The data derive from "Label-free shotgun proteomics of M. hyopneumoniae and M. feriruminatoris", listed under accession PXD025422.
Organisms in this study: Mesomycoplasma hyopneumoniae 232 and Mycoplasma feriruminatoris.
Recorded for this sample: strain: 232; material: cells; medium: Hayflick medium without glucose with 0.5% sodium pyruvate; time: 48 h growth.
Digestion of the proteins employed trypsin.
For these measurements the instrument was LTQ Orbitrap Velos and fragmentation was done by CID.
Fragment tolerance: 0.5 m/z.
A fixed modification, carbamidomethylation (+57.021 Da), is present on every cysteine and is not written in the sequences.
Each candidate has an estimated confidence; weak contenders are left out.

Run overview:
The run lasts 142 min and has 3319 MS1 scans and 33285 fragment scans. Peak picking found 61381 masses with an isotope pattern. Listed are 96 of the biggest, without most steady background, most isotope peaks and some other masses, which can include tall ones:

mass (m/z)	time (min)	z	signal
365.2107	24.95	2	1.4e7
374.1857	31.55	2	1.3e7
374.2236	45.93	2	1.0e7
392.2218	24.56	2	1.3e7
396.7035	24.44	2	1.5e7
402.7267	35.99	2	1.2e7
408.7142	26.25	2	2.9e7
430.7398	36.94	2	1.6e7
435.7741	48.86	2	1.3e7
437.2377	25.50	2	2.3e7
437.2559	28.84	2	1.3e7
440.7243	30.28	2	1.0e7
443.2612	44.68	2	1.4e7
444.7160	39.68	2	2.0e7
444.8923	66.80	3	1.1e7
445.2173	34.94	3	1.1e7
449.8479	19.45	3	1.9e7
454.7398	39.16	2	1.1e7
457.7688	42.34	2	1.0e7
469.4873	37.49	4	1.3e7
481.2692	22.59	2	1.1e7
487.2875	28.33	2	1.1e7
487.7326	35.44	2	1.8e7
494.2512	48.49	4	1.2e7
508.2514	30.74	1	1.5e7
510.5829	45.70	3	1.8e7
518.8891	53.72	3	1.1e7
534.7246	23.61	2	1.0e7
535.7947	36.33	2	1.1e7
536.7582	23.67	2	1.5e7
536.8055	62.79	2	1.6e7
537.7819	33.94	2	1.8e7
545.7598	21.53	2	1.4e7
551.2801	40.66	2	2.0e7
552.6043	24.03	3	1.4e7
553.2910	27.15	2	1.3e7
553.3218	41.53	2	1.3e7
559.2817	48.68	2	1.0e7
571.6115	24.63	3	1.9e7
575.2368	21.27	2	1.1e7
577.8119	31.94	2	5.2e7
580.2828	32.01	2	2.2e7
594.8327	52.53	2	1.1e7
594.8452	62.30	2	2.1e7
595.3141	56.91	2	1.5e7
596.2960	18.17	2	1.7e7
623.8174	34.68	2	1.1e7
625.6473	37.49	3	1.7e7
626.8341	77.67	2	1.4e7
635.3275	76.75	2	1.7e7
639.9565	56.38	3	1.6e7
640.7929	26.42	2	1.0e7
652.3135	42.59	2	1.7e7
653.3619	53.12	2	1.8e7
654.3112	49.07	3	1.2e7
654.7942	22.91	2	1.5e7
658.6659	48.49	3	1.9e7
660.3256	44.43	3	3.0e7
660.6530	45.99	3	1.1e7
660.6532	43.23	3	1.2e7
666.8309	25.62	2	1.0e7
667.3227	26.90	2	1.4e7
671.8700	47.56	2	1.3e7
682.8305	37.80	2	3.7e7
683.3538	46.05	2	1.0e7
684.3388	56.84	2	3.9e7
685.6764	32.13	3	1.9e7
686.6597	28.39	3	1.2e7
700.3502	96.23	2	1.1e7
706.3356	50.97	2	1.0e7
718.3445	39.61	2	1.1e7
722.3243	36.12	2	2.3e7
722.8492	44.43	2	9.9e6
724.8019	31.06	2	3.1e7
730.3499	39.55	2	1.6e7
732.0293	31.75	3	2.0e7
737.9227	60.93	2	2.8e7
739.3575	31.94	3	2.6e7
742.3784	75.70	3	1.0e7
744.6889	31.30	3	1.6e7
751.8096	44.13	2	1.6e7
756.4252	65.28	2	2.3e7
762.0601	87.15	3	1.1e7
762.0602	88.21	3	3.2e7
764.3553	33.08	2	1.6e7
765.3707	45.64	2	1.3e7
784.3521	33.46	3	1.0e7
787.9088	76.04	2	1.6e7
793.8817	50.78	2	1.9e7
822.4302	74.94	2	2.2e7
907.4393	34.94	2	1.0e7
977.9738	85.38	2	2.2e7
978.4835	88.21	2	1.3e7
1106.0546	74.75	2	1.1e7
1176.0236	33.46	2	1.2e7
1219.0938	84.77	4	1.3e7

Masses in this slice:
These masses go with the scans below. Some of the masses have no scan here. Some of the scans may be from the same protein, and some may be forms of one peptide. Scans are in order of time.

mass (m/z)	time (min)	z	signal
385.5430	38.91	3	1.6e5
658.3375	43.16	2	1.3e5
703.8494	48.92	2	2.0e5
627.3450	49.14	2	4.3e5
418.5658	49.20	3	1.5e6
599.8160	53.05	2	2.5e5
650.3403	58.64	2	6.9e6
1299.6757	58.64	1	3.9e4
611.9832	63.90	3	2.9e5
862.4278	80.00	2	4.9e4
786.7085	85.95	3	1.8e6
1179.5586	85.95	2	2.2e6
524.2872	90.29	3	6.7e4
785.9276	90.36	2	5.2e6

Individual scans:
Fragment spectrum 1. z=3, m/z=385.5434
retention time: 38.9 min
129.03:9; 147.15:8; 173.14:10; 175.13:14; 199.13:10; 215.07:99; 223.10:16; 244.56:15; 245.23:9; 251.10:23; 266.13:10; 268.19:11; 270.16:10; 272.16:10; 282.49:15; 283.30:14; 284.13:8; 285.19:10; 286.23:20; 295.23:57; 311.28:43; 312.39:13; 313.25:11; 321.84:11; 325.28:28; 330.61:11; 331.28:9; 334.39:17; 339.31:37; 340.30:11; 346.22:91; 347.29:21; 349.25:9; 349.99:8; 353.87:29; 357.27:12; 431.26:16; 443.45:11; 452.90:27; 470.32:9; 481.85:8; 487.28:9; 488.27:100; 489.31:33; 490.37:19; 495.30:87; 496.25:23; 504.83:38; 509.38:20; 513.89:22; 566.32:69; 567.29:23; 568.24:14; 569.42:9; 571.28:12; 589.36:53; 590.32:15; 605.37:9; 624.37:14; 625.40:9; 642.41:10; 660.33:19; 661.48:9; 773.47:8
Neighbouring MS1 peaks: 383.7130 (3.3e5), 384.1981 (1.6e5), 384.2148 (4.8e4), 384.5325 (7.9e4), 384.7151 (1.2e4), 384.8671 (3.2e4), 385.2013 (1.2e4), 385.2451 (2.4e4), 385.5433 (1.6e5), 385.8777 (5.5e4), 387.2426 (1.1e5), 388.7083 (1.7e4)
Sequences that fit:
- HIIMATGFHK | 99%
Fragment matches:
129.03:9 (unknown); 147.15:8 (y1+); 173.14:10 (unknown); 175.13:14 (unknown); 199.13:10 (unknown); 215.07:99 (unknown); 223.10:16 (unknown); 244.56:15 (unknown); 245.23:9 (unknown); 251.10:23 (b2+); 266.13:10 (y2-H2O+); 268.19:11 (unknown); 270.16:10 (unknown); 272.16:10 (unknown); 282.49:15 (unknown); 283.30:14 (unknown); 284.13:8 (unknown); 285.19:10 (unknown); 286.23:20 (unknown); 295.23:57 (y5++); 311.28:43 (unknown); 312.39:13 (unknown); 313.25:11 (unknown); 321.84:11 (unknown); 325.28:28 (unknown); 330.61:11 (y6++); 331.28:9 (unknown); 334.39:17 (b6++); 339.31:37 (unknown); 340.30:11 (unknown); 346.22:91 (b3-H2O+); 347.29:21 (unknown); 349.25:9 (unknown); 349.99:8 (unknown); 353.87:29 (unknown); 357.27:12 (unknown); 431.26:16 (y3+); 443.45:11 (unknown); 452.90:27 (y8++); 470.32:9 (unknown); 481.85:8 (unknown); 487.28:9 (unknown); 488.27:100 (y4+); 489.31:33 (y4+ M+1); 490.37:19 (unknown); 495.30:87 (b4+); 496.25:23 (b4+ M+1); 504.83:38 (b9++); 509.38:20 (y9++); 513.89:22 (unknown); 566.32:69 (b5+); 567.29:23 (b5+ M+1); 568.24:14 (unknown); 569.42:9 (unknown); 571.28:12 (unknown); 589.36:53 (y5+); 590.32:15 (y5+ M+1); 605.37:9 (unknown); 624.37:14 (unknown); 625.40:9 (unknown); 642.41:10 (unknown); 660.33:19 (y6+); 661.48:9 (y6+ M+1); 773.47:8 (unknown)

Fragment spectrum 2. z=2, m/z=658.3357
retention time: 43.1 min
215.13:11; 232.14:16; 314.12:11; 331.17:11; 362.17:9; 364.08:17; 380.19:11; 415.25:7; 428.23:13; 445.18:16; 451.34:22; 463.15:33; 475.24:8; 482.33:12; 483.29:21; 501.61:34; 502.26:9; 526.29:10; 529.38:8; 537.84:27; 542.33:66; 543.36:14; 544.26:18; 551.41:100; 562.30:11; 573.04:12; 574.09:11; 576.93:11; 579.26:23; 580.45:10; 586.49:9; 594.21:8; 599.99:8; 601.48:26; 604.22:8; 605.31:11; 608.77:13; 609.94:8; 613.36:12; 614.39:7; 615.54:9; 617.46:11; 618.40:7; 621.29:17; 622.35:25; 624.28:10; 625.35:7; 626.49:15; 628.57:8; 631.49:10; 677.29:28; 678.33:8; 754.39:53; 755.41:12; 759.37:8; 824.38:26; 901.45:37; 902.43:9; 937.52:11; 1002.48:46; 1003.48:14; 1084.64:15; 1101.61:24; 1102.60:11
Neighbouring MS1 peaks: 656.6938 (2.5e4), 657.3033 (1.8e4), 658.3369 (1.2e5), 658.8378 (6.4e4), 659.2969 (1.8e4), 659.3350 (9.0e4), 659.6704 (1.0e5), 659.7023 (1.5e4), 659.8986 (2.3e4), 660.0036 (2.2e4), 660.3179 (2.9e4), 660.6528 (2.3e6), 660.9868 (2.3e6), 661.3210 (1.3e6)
Sequences that fit:
- TIVTM[+15.9949]DPPNVGR | 99%
Fragment matches:
215.13:11 (b2+); 232.14:16 (y2+); 314.12:11 (b3+ or y3-NH3+); 331.17:11 (y3+); 362.17:9 (unknown); 364.08:17 (unknown); 380.19:11 (unknown); 415.25:7 (b4+); 428.23:13 (y4-NH3+); 445.18:16 (y4+); 451.34:22 (y8++); 463.15:33 (unknown); 475.24:8 (unknown); 482.33:12 (unknown); 483.29:21 (unknown); 501.61:34 (y9++); 502.26:9 (unknown); 526.29:10 (unknown); 529.38:8 (unknown); 537.84:27 (unknown); 542.33:66 (y5+); 543.36:14 (y5+ M+1); 544.26:18 (b5-H2O+); 551.41:100 (y10++); 562.30:11 (b5+); 573.04:12 (unknown); 574.09:11 (unknown); 576.93:11 (unknown); 579.26:23 (unknown); 580.45:10 (unknown); 586.49:9 (unknown); 594.21:8 (unknown); 599.99:8 (unknown); 601.48:26 (unknown); 604.22:8 (unknown); 605.31:11 (unknown); 608.77:13 (unknown); 609.94:8 (unknown); 613.36:12 (unknown); 614.39:7 (unknown); 615.54:9 (unknown); 617.46:11 (unknown); 618.40:7 (unknown); 621.29:17 (unknown); 622.35:25 (y6-NH3+); 624.28:10 (unknown); 625.35:7 (unknown); 626.49:15 (unknown); 628.57:8 (unknown); 631.49:10 (unknown); 677.29:28 (b6+); 678.33:8 (b6+ M+1); 754.39:53 (y7+); 755.41:12 (y7+ M+1); 759.37:8 (unknown); 824.38:26 (unknown); 901.45:37 (y8+); 902.43:9 (y8+ M+1); 937.52:11 (unknown); 1002.48:46 (y9+); 1003.48:14 (y9+ M+1); 1084.64:15 (b10+); 1101.61:24 (y10+); 1102.60:11 (y10+ M+1)

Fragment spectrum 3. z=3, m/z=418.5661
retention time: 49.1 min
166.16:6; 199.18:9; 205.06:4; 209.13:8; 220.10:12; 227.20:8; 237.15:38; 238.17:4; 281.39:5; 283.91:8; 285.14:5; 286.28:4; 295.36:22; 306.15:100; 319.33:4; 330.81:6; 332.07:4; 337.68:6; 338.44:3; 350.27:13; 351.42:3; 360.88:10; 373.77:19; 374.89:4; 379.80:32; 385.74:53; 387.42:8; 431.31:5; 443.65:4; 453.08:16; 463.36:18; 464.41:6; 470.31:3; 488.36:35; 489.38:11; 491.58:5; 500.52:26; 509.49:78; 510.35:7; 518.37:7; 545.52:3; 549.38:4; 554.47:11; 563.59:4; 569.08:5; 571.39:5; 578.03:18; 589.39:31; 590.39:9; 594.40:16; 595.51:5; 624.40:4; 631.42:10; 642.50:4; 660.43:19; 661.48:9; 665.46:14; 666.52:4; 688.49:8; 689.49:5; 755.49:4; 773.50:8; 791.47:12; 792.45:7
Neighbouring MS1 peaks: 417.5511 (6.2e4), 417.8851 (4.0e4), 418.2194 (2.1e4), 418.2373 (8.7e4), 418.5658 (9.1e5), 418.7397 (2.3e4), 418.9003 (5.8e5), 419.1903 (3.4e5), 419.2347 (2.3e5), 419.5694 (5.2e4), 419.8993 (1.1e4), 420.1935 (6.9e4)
Compared with scan 1, the neutral mass is about 99.07 Da heavier. The peaks in common include scan 1's y3+, y4+, y5+, y5++, y6+, y6++, y8++ and y9++. Moved by the same mass, divided by the ion's charge: that scan's b2+ to 350.27 (b3+ here), b4+ to 594.40 (b5+ here), b5+ to 665.46 (b6+ here), b9++ to 554.47 (b10++ here).
Sequences that fit:
- VHIIMATGFHK | 99%
Fragment matches:
166.16:6 (unknown); 199.18:9 (unknown); 205.06:4 (unknown); 209.13:8 (a2+); 220.10:12 (unknown); 227.20:8 (unknown); 237.15:38 (b2+); 238.17:4 (unknown); 281.39:5 (unknown); 283.91:8 (unknown); 285.14:5 (unknown); 286.28:4 (unknown); 295.36:22 (y5++); 306.15:100 (unknown); 319.33:4 (unknown); 330.81:6 (y6++); 332.07:4 (unknown); 337.68:6 (unknown); 338.44:3 (unknown); 350.27:13 (b3+); 351.42:3 (b3+ M+1); 360.88:10 (unknown); 373.77:19 (unknown); 374.89:4 (unknown); 379.80:32 (unknown); 385.74:53 (y10+++); 387.42:8 (y7-H2O++); 431.31:5 (y3+); 443.65:4 (unknown); 453.08:16 (y8++); 463.36:18 (b4+); 464.41:6 (b4+ M+1); 470.31:3 (y4-H2O+); 488.36:35 (y4+); 489.38:11 (y4+ M+1); 491.58:5 (unknown); 500.52:26 (y9-H2O++); 509.49:78 (y9++); 510.35:7 (unknown); 518.37:7 (unknown); 545.52:3 (unknown); 549.38:4 (unknown); 554.47:11 (b10++); 563.59:4 (unknown); 569.08:5 (unknown); 571.39:5 (y5-H2O+); 578.03:18 (y10++); 589.39:31 (y5+); 590.39:9 (y5+ M+1); 594.40:16 (b5+); 595.51:5 (b5+ M+1); 624.40:4 (unknown); 631.42:10 (unknown); 642.50:4 (unknown); 660.43:19 (y6+); 661.48:9 (y6+ M+1); 665.46:14 (b6+); 666.52:4 (b6+ M+1); 688.49:8 (unknown); 689.49:5 (unknown); 755.49:4 (unknown); 773.50:8 (unknown); 791.47:12 (y7+); 792.45:7 (y7+ M+1)

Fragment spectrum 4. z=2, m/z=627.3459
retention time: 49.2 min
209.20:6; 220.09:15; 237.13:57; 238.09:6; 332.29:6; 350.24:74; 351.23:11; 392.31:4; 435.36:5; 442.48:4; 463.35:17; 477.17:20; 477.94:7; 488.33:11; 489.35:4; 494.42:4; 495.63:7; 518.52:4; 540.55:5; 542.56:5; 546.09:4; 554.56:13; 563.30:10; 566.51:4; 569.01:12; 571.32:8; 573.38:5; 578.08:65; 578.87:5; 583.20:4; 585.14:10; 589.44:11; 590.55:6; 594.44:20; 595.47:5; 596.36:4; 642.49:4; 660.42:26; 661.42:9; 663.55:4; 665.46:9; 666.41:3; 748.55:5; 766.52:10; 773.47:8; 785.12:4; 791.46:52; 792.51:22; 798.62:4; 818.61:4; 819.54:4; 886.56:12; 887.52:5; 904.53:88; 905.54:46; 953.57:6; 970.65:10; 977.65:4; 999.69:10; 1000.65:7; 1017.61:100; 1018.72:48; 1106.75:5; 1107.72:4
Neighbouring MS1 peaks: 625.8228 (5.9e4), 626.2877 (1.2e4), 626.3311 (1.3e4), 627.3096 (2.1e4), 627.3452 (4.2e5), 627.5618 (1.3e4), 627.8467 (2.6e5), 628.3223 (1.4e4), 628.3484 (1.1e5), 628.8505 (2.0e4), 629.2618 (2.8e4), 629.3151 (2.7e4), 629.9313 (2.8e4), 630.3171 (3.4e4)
The same neutral mass as scan 3, in a different charge state and at about the same time. Shared peaks include scan 3's b5+, b6+, b10++, y4+, y5+, y6+, y7+ and y10++.
Sequences that fit:
- VHIIMATGFHK | 99%
Fragment matches:
209.20:6 (a2+); 220.09:15 (unknown); 237.13:57 (b2+); 238.09:6 (unknown); 332.29:6 (b3-H2O+); 350.24:74 (b3+); 351.23:11 (b3+ M+1); 392.31:4 (unknown); 435.36:5 (a4+); 442.48:4 (unknown); 463.35:17 (b4+); 477.17:20 (unknown); 477.94:7 (unknown); 488.33:11 (y4+); 489.35:4 (y4+ M+1); 494.42:4 (unknown); 495.63:7 (unknown); 518.52:4 (unknown); 540.55:5 (unknown); 542.56:5 (unknown); 546.09:4 (unknown); 554.56:13 (b10++); 563.30:10 (unknown); 566.51:4 (a5+); 569.01:12 (y10-H2O++); 571.32:8 (y5-H2O+); 573.38:5 (unknown); 578.08:65 (y10++); 578.87:5 (unknown); 583.20:4 (unknown); 585.14:10 (unknown); 589.44:11 (y5+); 590.55:6 (unknown); 594.44:20 (b5+); 595.47:5 (b5+ M+1); 596.36:4 (unknown); 642.49:4 (y6-H2O+); 660.42:26 (y6+); 661.42:9 (y6+ M+1); 663.55:4 (unknown); 665.46:9 (b6+); 666.41:3 (b6+ M+1); 748.55:5 (b7-H2O+); 766.52:10 (b7+); 773.47:8 (y7-H2O+); 785.12:4 (unknown); 791.46:52 (y7+); 792.51:22 (y7+ M+1); 798.62:4 (unknown); 818.61:4 (unknown); 819.54:4 (unknown); 886.56:12 (y8-H2O+); 887.52:5 (unknown); 904.53:88 (y8+); 905.54:46 (y8+ M+1); 953.57:6 (unknown); 970.65:10 (b9+); 977.65:4 (unknown); 999.69:10 (y9-H2O+); 1000.65:7 (unknown); 1017.61:100 (y9+); 1018.72:48 (y9+ M+1); 1106.75:5 (unknown); 1107.72:4 (unknown)

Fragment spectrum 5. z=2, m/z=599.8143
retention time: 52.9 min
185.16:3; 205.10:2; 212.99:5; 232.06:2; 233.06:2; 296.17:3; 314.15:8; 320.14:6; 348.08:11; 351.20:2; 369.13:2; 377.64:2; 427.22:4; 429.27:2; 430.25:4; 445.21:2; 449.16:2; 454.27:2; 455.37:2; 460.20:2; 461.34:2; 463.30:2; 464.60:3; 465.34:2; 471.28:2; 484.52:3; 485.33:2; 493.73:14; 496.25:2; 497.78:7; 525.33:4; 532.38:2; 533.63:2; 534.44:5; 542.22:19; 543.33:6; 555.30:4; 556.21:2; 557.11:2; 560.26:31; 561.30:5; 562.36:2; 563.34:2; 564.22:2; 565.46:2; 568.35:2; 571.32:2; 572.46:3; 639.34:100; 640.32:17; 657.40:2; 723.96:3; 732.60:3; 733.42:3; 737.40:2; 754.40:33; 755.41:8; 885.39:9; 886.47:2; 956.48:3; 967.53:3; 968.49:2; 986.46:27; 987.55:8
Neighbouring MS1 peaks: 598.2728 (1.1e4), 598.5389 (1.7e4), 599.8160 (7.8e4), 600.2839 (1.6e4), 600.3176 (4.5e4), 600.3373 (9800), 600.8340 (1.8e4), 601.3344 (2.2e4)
Relative to scan 2, this peptide measures about 117.04 Da lighter. Recurring here: scan 2's y7+. Moved by the same mass: scan 2's b6+ to 560.26 (b5+ here), b10+ to 967.53 (b9+ here), y9+ to 885.39 (y8+ here).
Sequences that fit:
- IVTMDPPNVGR | 99%
Fragment matches:
185.16:3 (a2+); 205.10:2 (unknown); 212.99:5 (unknown); 232.06:2 (unknown); 233.06:2 (unknown); 296.17:3 (b3-H2O+); 314.15:8 (b3+); 320.14:6 (y6++); 348.08:11 (unknown); 351.20:2 (unknown); 369.13:2 (unknown); 377.64:2 (unknown); 427.22:4 (unknown); 429.27:2 (unknown); 430.25:4 (unknown); 445.21:2 (unknown); 449.16:2 (unknown); 454.27:2 (unknown); 455.37:2 (unknown); 460.20:2 (unknown); 461.34:2 (unknown); 463.30:2 (unknown); 464.60:3 (unknown); 465.34:2 (unknown); 471.28:2 (unknown); 484.52:3 (unknown); 485.33:2 (unknown); 493.73:14 (y9++); 496.25:2 (unknown); 497.78:7 (unknown); 525.33:4 (y5-NH3+); 532.38:2 (unknown); 533.63:2 (unknown); 534.44:5 (unknown); 542.22:19 (y5+ or b5-H2O+); 543.33:6 (unknown); 555.30:4 (unknown); 556.21:2 (unknown); 557.11:2 (unknown); 560.26:31 (b5+); 561.30:5 (b5+ M+1); 562.36:2 (unknown); 563.34:2 (unknown); 564.22:2 (unknown); 565.46:2 (unknown); 568.35:2 (unknown); 571.32:2 (unknown); 572.46:3 (unknown); 639.34:100 (y6+); 640.32:17 (y6+ M+1); 657.40:2 (unknown); 723.96:3 (unknown); 732.60:3 (unknown); 733.42:3 (unknown); 737.40:2 (unknown); 754.40:33 (y7+); 755.41:8 (y7+ M+1); 885.39:9 (y8+); 886.47:2 (y8+ M+1); 956.48:3 (unknown); 967.53:3 (b9+); 968.49:2 (unknown); 986.46:27 (y9+); 987.55:8 (y9+ M+1)

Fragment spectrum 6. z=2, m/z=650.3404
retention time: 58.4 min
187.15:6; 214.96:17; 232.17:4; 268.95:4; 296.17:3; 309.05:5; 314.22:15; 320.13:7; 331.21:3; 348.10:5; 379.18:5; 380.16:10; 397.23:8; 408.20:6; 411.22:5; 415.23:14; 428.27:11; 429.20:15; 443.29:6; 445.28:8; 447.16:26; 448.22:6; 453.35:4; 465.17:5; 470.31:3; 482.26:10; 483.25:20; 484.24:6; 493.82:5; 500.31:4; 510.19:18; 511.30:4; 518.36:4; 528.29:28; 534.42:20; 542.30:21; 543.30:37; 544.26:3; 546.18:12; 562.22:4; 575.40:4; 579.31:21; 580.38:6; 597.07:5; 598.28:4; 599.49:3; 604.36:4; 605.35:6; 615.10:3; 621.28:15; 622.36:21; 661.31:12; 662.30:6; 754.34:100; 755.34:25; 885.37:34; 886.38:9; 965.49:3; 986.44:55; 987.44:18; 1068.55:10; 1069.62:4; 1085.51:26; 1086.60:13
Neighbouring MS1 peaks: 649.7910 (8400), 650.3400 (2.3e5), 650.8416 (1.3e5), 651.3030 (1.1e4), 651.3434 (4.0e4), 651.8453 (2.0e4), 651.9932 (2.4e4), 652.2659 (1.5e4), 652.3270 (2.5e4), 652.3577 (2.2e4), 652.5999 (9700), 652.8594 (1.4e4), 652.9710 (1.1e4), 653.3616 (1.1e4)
Relative to scan 2, the neutral mass is about 15.99 Da lighter. The peaks in common include that scan's b4+, y2+, y3+, y4+, y5+ and y7+. Shifted by that mass, divided by the ion's charge: that scan's b5+ to 546.18, b6+ to 661.31, b10+ to 1068.55, y8+ to 885.37, y8++ to 443.29.
Sequences that fit:
- TIVTMDPPNVGR | 99%
Fragment matches:
187.15:6 (a2+); 214.96:17 (unknown); 232.17:4 (y2+); 268.95:4 (unknown); 296.17:3 (b3-H2O+); 309.05:5 (unknown); 314.22:15 (b3+); 320.13:7 (y6++); 331.21:3 (y3+); 348.10:5 (unknown); 379.18:5 (unknown); 380.16:10 (unknown); 397.23:8 (b4-H2O+); 408.20:6 (unknown); 411.22:5 (unknown); 415.23:14 (b4+); 428.27:11 (y4-NH3+); 429.20:15 (unknown); 443.29:6 (y8++); 445.28:8 (y4+); 447.16:26 (unknown); 448.22:6 (unknown); 453.35:4 (unknown); 465.17:5 (unknown); 470.31:3 (unknown); 482.26:10 (unknown); 483.25:20 (unknown); 484.24:6 (unknown); 493.82:5 (y9++); 500.31:4 (unknown); 510.19:18 (unknown); 511.30:4 (unknown); 518.36:4 (a5+); 528.29:28 (b5-H2O+); 534.42:20 (y10-H2O++); 542.30:21 (y5+); 543.30:37 (y10++); 544.26:3 (unknown); 546.18:12 (b5+); 562.22:4 (unknown); 575.40:4 (unknown); 579.31:21 (unknown); 580.38:6 (unknown); 597.07:5 (unknown); 598.28:4 (unknown); 599.49:3 (unknown); 604.36:4 (unknown); 605.35:6 (unknown); 615.10:3 (unknown); 621.28:15 (y6-H2O+); 622.36:21 (y6-NH3+); 661.31:12 (b6+); 662.30:6 (b6+ M+1); 754.34:100 (y7+); 755.34:25 (y7+ M+1); 885.37:34 (y8+); 886.38:9 (y8+ M+1); 965.49:3 (unknown); 986.44:55 (y9+); 987.44:18 (y9+ M+1); 1068.55:10 (b10+); 1069.62:4 (b10+ M+1); 1085.51:26 (y10+); 1086.60:13 (y10+ M+1)

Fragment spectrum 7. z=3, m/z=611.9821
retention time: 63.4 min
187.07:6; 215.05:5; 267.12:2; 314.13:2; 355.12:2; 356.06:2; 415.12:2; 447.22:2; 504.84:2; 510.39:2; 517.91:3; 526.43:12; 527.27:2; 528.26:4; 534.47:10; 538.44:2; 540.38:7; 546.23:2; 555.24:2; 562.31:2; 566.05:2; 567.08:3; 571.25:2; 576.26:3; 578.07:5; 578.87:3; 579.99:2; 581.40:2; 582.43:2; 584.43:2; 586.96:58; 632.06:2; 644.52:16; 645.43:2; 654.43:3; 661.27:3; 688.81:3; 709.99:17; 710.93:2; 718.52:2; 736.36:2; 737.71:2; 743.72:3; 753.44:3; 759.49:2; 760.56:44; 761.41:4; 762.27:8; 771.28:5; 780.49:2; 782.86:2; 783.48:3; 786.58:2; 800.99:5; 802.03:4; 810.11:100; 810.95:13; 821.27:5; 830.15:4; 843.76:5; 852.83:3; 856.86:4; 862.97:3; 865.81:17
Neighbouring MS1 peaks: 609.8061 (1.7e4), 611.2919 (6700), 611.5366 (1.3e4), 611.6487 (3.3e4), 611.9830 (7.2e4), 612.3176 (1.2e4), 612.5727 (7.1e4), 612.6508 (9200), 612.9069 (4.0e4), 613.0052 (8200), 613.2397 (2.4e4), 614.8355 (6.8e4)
Sequences that fit:
- TIVTMDPPNVGRDVYR with an M+1 precursor | 99%
Fragment matches:
187.07:6 (unknown); 215.05:5 (b2+); 267.12:2 (unknown); 314.13:2 (b3+); 355.12:2 (unknown); 356.06:2 (unknown); 415.12:2 (b4+); 447.22:2 (unknown); 504.84:2 (unknown); 510.39:2 (unknown); 517.91:3 (unknown); 526.43:12 (unknown); 527.27:2 (unknown); 528.26:4 (b5-H2O+); 534.47:10 (unknown); 538.44:2 (unknown); 540.38:7 (unknown); 546.23:2 (b5+); 555.24:2 (unknown); 562.31:2 (unknown); 566.05:2 (unknown); 567.08:3 (unknown); 571.25:2 (unknown); 576.26:3 (unknown); 578.07:5 (unknown); 578.87:3 (unknown); 579.99:2 (unknown); 581.40:2 (unknown); 582.43:2 (unknown); 584.43:2 (unknown); 586.96:58 (y10++); 632.06:2 (unknown); 644.52:16 (y11++); 645.43:2 (unknown); 654.43:3 (unknown); 661.27:3 (b6+); 688.81:3 (unknown); 709.99:17 (y12++); 710.93:2 (unknown); 718.52:2 (unknown); 736.36:2 (unknown); 737.71:2 (unknown); 743.72:3 (unknown); 753.44:3 (unknown); 759.49:2 (unknown); 760.56:44 (y13++); 761.41:4 (unknown); 762.27:8 (unknown); 771.28:5 (unknown); 780.49:2 (unknown); 782.86:2 (unknown); 783.48:3 (unknown); 786.58:2 (unknown); 800.99:5 (unknown); 802.03:4 (unknown); 810.11:100 (y14++); 810.95:13 (unknown); 821.27:5 (unknown); 830.15:4 (unknown); 843.76:5 (unknown); 852.83:3 (unknown); 856.86:4 (unknown); 862.97:3 (unknown); 865.81:17 (unknown)

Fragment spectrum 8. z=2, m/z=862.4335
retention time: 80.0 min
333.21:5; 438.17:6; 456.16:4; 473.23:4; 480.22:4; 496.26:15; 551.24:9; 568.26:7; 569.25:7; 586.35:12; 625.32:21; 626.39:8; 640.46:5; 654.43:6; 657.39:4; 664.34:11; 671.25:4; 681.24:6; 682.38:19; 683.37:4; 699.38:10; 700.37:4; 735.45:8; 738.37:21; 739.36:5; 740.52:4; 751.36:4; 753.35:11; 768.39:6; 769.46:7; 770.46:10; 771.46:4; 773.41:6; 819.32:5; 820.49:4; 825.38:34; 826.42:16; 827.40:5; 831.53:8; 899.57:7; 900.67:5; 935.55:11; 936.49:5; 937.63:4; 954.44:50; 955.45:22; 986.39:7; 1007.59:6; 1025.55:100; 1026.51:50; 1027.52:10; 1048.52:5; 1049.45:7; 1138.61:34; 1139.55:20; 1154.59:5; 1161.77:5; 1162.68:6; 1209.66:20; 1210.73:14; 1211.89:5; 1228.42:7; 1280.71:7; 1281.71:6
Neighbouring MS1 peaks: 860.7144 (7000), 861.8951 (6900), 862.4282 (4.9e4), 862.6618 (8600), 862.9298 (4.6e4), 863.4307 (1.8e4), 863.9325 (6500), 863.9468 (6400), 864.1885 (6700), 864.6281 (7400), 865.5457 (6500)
Sequences that fit:
- LSNEAAIAESLEYASR | 99%
Fragment matches:
333.21:5 (y3+); 438.17:6 (unknown); 456.16:4 (unknown); 473.23:4 (unknown); 480.22:4 (unknown); 496.26:15 (y4+); 551.24:9 (unknown); 568.26:7 (b6-H2O+); 569.25:7 (b6-NH3+); 586.35:12 (b6+); 625.32:21 (y5+); 626.39:8 (y5+ M+1); 640.46:5 (unknown); 654.43:6 (unknown); 657.39:4 (unknown); 664.34:11 (unknown); 671.25:4 (unknown); 681.24:6 (unknown); 682.38:19 (b7-NH3+); 683.37:4 (b7-NH3+ M+1); 699.38:10 (b7+); 700.37:4 (b7+ M+1); 735.45:8 (unknown); 738.37:21 (y6+); 739.36:5 (y6+ M+1); 740.52:4 (unknown); 751.36:4 (unknown); 753.35:11 (b8-NH3+ or y14-H2O++); 768.39:6 (unknown); 769.46:7 (unknown); 770.46:10 (b8+); 771.46:4 (b8+ M+1); 773.41:6 (unknown); 819.32:5 (unknown); 820.49:4 (unknown); 825.38:34 (y7+); 826.42:16 (y7+ M+1); 827.40:5 (unknown); 831.53:8 (unknown); 899.57:7 (b9+); 900.67:5 (b9+ M+1); 935.55:11 (unknown); 936.49:5 (unknown); 937.63:4 (unknown); 954.44:50 (y8+); 955.45:22 (y8+ M+1); 986.39:7 (b10+); 1007.59:6 (y9-H2O+); 1025.55:100 (y9+); 1026.51:50 (y9+ M+1); 1027.52:10 (unknown); 1048.52:5 (unknown); 1049.45:7 (unknown); 1138.61:34 (y10+); 1139.55:20 (y10+ M+1); 1154.59:5 (unknown); 1161.77:5 (unknown); 1162.68:6 (unknown); 1209.66:20 (y11+); 1210.73:14 (y11+ M+1); 1211.89:5 (unknown); 1228.42:7 (unknown); 1280.71:7 (y12+); 1281.71:6 (y12+ M+1)

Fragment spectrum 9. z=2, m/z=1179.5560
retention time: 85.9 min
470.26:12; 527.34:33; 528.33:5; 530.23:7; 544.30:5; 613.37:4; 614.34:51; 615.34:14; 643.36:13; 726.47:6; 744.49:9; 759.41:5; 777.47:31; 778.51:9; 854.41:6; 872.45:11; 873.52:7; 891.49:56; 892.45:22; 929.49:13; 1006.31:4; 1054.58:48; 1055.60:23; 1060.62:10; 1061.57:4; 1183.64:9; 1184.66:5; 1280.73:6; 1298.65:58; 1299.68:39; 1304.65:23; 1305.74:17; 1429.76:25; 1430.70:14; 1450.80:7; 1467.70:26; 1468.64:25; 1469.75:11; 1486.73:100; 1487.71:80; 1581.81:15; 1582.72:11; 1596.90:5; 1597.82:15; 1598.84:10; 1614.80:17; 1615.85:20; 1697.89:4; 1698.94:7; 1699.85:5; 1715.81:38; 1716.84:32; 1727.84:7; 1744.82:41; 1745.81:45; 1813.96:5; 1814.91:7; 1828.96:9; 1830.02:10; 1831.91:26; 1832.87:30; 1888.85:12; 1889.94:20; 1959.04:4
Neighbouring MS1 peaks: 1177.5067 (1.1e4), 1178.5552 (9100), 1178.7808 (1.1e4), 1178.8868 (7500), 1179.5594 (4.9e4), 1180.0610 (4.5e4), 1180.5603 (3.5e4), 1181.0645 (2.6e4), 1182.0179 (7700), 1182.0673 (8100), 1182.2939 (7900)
Sequences that fit:
- MVVAEITQGMDEYNYSGPVVR | 99%
Fragment matches:
470.26:12 (y4+); 527.34:33 (y5+); 528.33:5 (y5+ M+1); 530.23:7 (b5+); 544.30:5 (unknown); 613.37:4 (unknown); 614.34:51 (y6+); 615.34:14 (y6+ M+1); 643.36:13 (b6+); 726.47:6 (b7-H2O+); 744.49:9 (b7+); 759.41:5 (y7-H2O+); 777.47:31 (y7+); 778.51:9 (y7+ M+1); 854.41:6 (b8-H2O+); 872.45:11 (b8+); 873.52:7 (unknown); 891.49:56 (y8+); 892.45:22 (y8+ M+1); 929.49:13 (b9+); 1006.31:4 (unknown); 1054.58:48 (y9+); 1055.60:23 (y9+ M+1); 1060.62:10 (b10+); 1061.57:4 (b10+ M+1); 1183.64:9 (y10+); 1184.66:5 (y10+ M+1); 1280.73:6 (y11-H2O+); 1298.65:58 (y11+); 1299.68:39 (y11+ M+1); 1304.65:23 (b12+); 1305.74:17 (b12+ M+1); 1429.76:25 (y12+); 1430.70:14 (y12+ M+1); 1450.80:7 (b13-NH3+); 1467.70:26 (b13+); 1468.64:25 (b13+ M+1); 1469.75:11 (unknown); 1486.73:100 (y13+); 1487.71:80 (y13+ M+1); 1581.81:15 (b14+); 1582.72:11 (b14+ M+1); 1596.90:5 (y14-H2O+); 1597.82:15 (y14-NH3+); 1598.84:10 (y14-NH3+ M+1); 1614.80:17 (y14+); 1615.85:20 (y14+ M+1); 1697.89:4 (y15-H2O+); 1698.94:7 (unknown); 1699.85:5 (unknown); 1715.81:38 (y15+); 1716.84:32 (y15+ M+1); 1727.84:7 (b15-NH3+); 1744.82:41 (b15+); 1745.81:45 (b15+ M+1); 1813.96:5 (b16-H2O+); 1814.91:7 (b16-NH3+); 1828.96:9 (y16+); 1830.02:10 (y16+ M+1); 1831.91:26 (b16+); 1832.87:30 (b16+ M+1); 1888.85:12 (b17+); 1889.94:20 (unknown); 1959.04:4 (unknown)

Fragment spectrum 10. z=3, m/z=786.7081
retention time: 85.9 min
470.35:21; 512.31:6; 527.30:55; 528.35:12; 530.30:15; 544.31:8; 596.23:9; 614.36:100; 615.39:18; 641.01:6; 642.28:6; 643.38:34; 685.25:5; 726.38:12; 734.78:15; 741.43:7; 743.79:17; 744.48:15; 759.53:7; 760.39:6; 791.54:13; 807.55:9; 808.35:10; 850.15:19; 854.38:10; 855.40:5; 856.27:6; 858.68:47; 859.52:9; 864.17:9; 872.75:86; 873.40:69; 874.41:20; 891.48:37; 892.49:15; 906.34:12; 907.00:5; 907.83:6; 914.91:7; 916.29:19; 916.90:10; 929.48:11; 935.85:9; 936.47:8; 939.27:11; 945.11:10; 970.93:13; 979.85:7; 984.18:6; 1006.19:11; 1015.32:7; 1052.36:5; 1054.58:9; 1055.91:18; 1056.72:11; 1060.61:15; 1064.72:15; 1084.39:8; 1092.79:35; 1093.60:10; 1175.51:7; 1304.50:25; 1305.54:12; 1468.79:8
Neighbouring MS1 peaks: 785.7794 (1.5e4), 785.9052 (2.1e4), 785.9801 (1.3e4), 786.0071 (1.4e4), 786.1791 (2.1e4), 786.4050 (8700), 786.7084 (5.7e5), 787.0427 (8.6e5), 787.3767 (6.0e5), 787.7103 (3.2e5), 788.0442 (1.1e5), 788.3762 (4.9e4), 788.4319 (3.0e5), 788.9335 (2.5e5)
Same neutral mass as scan 9, in a different charge state and at about the same time. Shared peaks include that scan's b9+, b10+, b12+, y4+, y5+, y6+, y8+ and y9+.
Sequences that fit:
- MVVAEITQGMDEYNYSGPVVR | 99%
Fragment matches:
470.35:21 (y4+); 512.31:6 (b5-H2O+); 527.30:55 (y5+); 528.35:12 (y5+ M+1); 530.30:15 (b5+); 544.31:8 (unknown); 596.23:9 (unknown); 614.36:100 (y6+); 615.39:18 (unknown); 641.01:6 (y11-H2O++); 642.28:6 (unknown); 643.38:34 (b6+); 685.25:5 (unknown); 726.38:12 (b7-H2O+); 734.78:15 (b13++ or y13-H2O++); 741.43:7 (unknown); 743.79:17 (y13++); 744.48:15 (b7+); 759.53:7 (y7-H2O+); 760.39:6 (unknown); 791.54:13 (b14++); 807.55:9 (unknown); 808.35:10 (y14++); 850.15:19 (unknown); 854.38:10 (b8-H2O+); 855.40:5 (unknown); 856.27:6 (unknown); 858.68:47 (y15++); 859.52:9 (unknown); 864.17:9 (unknown); 872.75:86 (b15++); 873.40:69 (unknown); 874.41:20 (unknown); 891.48:37 (y8+); 892.49:15 (y8+ M+1); 906.34:12 (unknown); 907.00:5 (unknown); 907.83:6 (unknown); 914.91:7 (y16++); 916.29:19 (b16++); 916.90:10 (unknown); 929.48:11 (b9+); 935.85:9 (unknown); 936.47:8 (unknown); 939.27:11 (unknown); 945.11:10 (b17++); 970.93:13 (unknown); 979.85:7 (unknown); 984.18:6 (unknown); 1006.19:11 (y18-H2O++); 1015.32:7 (y18++); 1052.36:5 (unknown); 1054.58:9 (y9+); 1055.91:18 (unknown); 1056.72:11 (unknown); 1060.61:15 (b10+); 1064.72:15 (y19++); 1084.39:8 (unknown); 1092.79:35 (b20++); 1093.60:10 (unknown); 1175.51:7 (b11+); 1304.50:25 (b12+); 1305.54:12 (b12+ M+1); 1468.79:8 (unknown)

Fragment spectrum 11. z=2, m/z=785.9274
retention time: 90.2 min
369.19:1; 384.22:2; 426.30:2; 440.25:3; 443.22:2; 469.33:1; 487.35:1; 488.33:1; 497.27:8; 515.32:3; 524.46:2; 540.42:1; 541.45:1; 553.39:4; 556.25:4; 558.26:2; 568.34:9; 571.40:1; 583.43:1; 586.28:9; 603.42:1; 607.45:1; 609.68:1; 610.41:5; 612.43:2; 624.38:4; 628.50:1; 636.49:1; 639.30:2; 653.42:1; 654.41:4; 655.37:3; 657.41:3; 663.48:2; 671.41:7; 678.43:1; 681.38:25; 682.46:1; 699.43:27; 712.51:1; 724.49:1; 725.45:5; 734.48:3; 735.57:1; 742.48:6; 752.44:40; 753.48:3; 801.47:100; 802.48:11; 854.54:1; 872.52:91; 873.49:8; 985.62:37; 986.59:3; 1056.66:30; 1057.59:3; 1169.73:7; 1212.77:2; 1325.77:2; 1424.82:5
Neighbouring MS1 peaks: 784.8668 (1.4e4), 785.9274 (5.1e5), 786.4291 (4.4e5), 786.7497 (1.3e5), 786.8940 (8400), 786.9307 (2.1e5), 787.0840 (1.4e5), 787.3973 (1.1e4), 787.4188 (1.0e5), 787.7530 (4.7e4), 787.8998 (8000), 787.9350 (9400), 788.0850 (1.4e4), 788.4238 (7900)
Sequences that fit:
- GASWLALAPTDEIVK | 99%
Fragment matches:
369.19:1 (unknown); 384.22:2 (unknown); 426.30:2 (unknown); 440.25:3 (unknown); 443.22:2 (unknown); 469.33:1 (unknown); 487.35:1 (unknown); 488.33:1 (unknown); 497.27:8 (b5-H2O+); 515.32:3 (b5+); 524.46:2 (unknown); 540.42:1 (unknown); 541.45:1 (unknown); 553.39:4 (unknown); 556.25:4 (unknown); 558.26:2 (a6+); 568.34:9 (b6-H2O+); 571.40:1 (unknown); 583.43:1 (unknown); 586.28:9 (b6+); 603.42:1 (y5+); 607.45:1 (unknown); 609.68:1 (unknown); 610.41:5 (unknown); 612.43:2 (unknown); 624.38:4 (unknown); 628.50:1 (unknown); 636.49:1 (unknown); 639.30:2 (unknown); 653.42:1 (unknown); 654.41:4 (unknown); 655.37:3 (unknown); 657.41:3 (unknown); 663.48:2 (unknown); 671.41:7 (a7+); 678.43:1 (unknown); 681.38:25 (b7-H2O+); 682.46:1 (b7-H2O+ M+1); 699.43:27 (b7+); 712.51:1 (unknown); 724.49:1 (unknown); 725.45:5 (unknown); 734.48:3 (unknown); 735.57:1 (unknown); 742.48:6 (a8+); 752.44:40 (b8-H2O+); 753.48:3 (unknown); 801.47:100 (y7+); 802.48:11 (y7+ M+1); 854.54:1 (unknown); 872.52:91 (y8+); 873.49:8 (y8+ M+1); 985.62:37 (y9+); 986.59:3 (y9+ M+1); 1056.66:30 (y10+); 1057.59:3 (y10+ M+1); 1169.73:7 (y11+); 1212.77:2 (unknown); 1325.77:2 (b13+); 1424.82:5 (unknown)

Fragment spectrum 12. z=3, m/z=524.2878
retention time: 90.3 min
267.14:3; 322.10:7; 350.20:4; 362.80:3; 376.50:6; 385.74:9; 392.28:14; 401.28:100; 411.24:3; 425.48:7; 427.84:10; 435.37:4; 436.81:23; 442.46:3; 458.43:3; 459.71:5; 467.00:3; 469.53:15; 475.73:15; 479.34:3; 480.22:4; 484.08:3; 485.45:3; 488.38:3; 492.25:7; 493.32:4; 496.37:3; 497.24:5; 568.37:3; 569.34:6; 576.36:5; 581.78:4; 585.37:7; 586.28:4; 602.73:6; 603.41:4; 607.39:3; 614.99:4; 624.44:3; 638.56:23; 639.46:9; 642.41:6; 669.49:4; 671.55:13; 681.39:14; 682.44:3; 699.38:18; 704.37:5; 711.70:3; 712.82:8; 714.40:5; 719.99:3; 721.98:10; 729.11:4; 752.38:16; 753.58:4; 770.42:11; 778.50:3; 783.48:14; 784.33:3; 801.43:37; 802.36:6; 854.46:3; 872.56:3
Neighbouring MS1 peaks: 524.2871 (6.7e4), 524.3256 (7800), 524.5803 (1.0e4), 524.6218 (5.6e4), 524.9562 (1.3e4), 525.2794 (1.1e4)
The same neutral mass as scan 11, in a different charge state and at about the same time. The peaks in common include that scan's b7+, y5+, y7+ and y8+.
Sequences that fit:
- GASWLALAPTDEIVK | 99%
Fragment matches:
267.14:3 (unknown); 322.10:7 (unknown); 350.20:4 (unknown); 362.80:3 (unknown); 376.50:6 (unknown); 385.74:9 (b8++); 392.28:14 (y7-H2O++); 401.28:100 (y7++); 411.24:3 (unknown); 425.48:7 (unknown); 427.84:10 (y8-H2O++); 435.37:4 (unknown); 436.81:23 (y8++); 442.46:3 (unknown); 458.43:3 (unknown); 459.71:5 (unknown); 467.00:3 (unknown); 469.53:15 (unknown); 475.73:15 (b10-H2O++); 479.34:3 (unknown); 480.22:4 (unknown); 484.08:3 (unknown); 485.45:3 (unknown); 488.38:3 (y4+); 492.25:7 (unknown); 493.32:4 (unknown); 496.37:3 (unknown); 497.24:5 (unknown); 568.37:3 (unknown); 569.34:6 (unknown); 576.36:5 (unknown); 581.78:4 (unknown); 585.37:7 (unknown); 586.28:4 (unknown); 602.73:6 (unknown); 603.41:4 (y5+); 607.39:3 (unknown); 614.99:4 (unknown); 624.44:3 (unknown); 638.56:23 (unknown); 639.46:9 (unknown); 642.41:6 (unknown); 669.49:4 (unknown); 671.55:13 (unknown); 681.39:14 (b7-H2O+); 682.44:3 (b7-H2O+ M+1); 699.38:18 (b7+); 704.37:5 (y6+); 711.70:3 (unknown); 712.82:8 (unknown); 714.40:5 (unknown); 719.99:3 (unknown); 721.98:10 (y13++); 729.11:4 (unknown); 752.38:16 (b8-H2O+); 753.58:4 (b8-H2O+ M+1); 770.42:11 (b8+); 778.50:3 (unknown); 783.48:14 (unknown); 784.33:3 (unknown); 801.43:37 (y7+); 802.36:6 (y7+ M+1); 854.46:3 (unknown); 872.56:3 (y8+)

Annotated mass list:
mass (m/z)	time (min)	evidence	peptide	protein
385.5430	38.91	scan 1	HIIMATGFHK	mhp389
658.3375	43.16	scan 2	TIVTM[+15.9949]DPPNVGR	mhp389
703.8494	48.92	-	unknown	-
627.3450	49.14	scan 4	VHIIMATGFHK	mhp389
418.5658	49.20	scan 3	VHIIMATGFHK	mhp389
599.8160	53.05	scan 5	IVTMDPPNVGR	mhp389
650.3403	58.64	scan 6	TIVTMDPPNVGR	mhp389
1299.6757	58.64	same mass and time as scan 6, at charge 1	TIVTMDPPNVGR	mhp389
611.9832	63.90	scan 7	TIVTMDPPNVGRDVYR with an M+1 precursor	mhp389
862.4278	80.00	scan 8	LSNEAAIAESLEYASR	mhp389
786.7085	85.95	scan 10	MVVAEITQGMDEYNYSGPVVR	mhp389
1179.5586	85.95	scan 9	MVVAEITQGMDEYNYSGPVVR	mhp389
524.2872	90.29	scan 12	GASWLALAPTDEIVK	mhp389
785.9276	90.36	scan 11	GASWLALAPTDEIVK	mhp389

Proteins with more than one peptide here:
- Scans 1, 2, 3, 4, 5, 6, 7, 8, 9, 10, 11 and 12: 8 peptides of Phosphotriesterase-related protein (mhp389, Q600R5, Mesomycoplasma hyopneumoniae). These scans cover residues 43-58, 62-77, 89-99 and 106-141 of its 350 residues.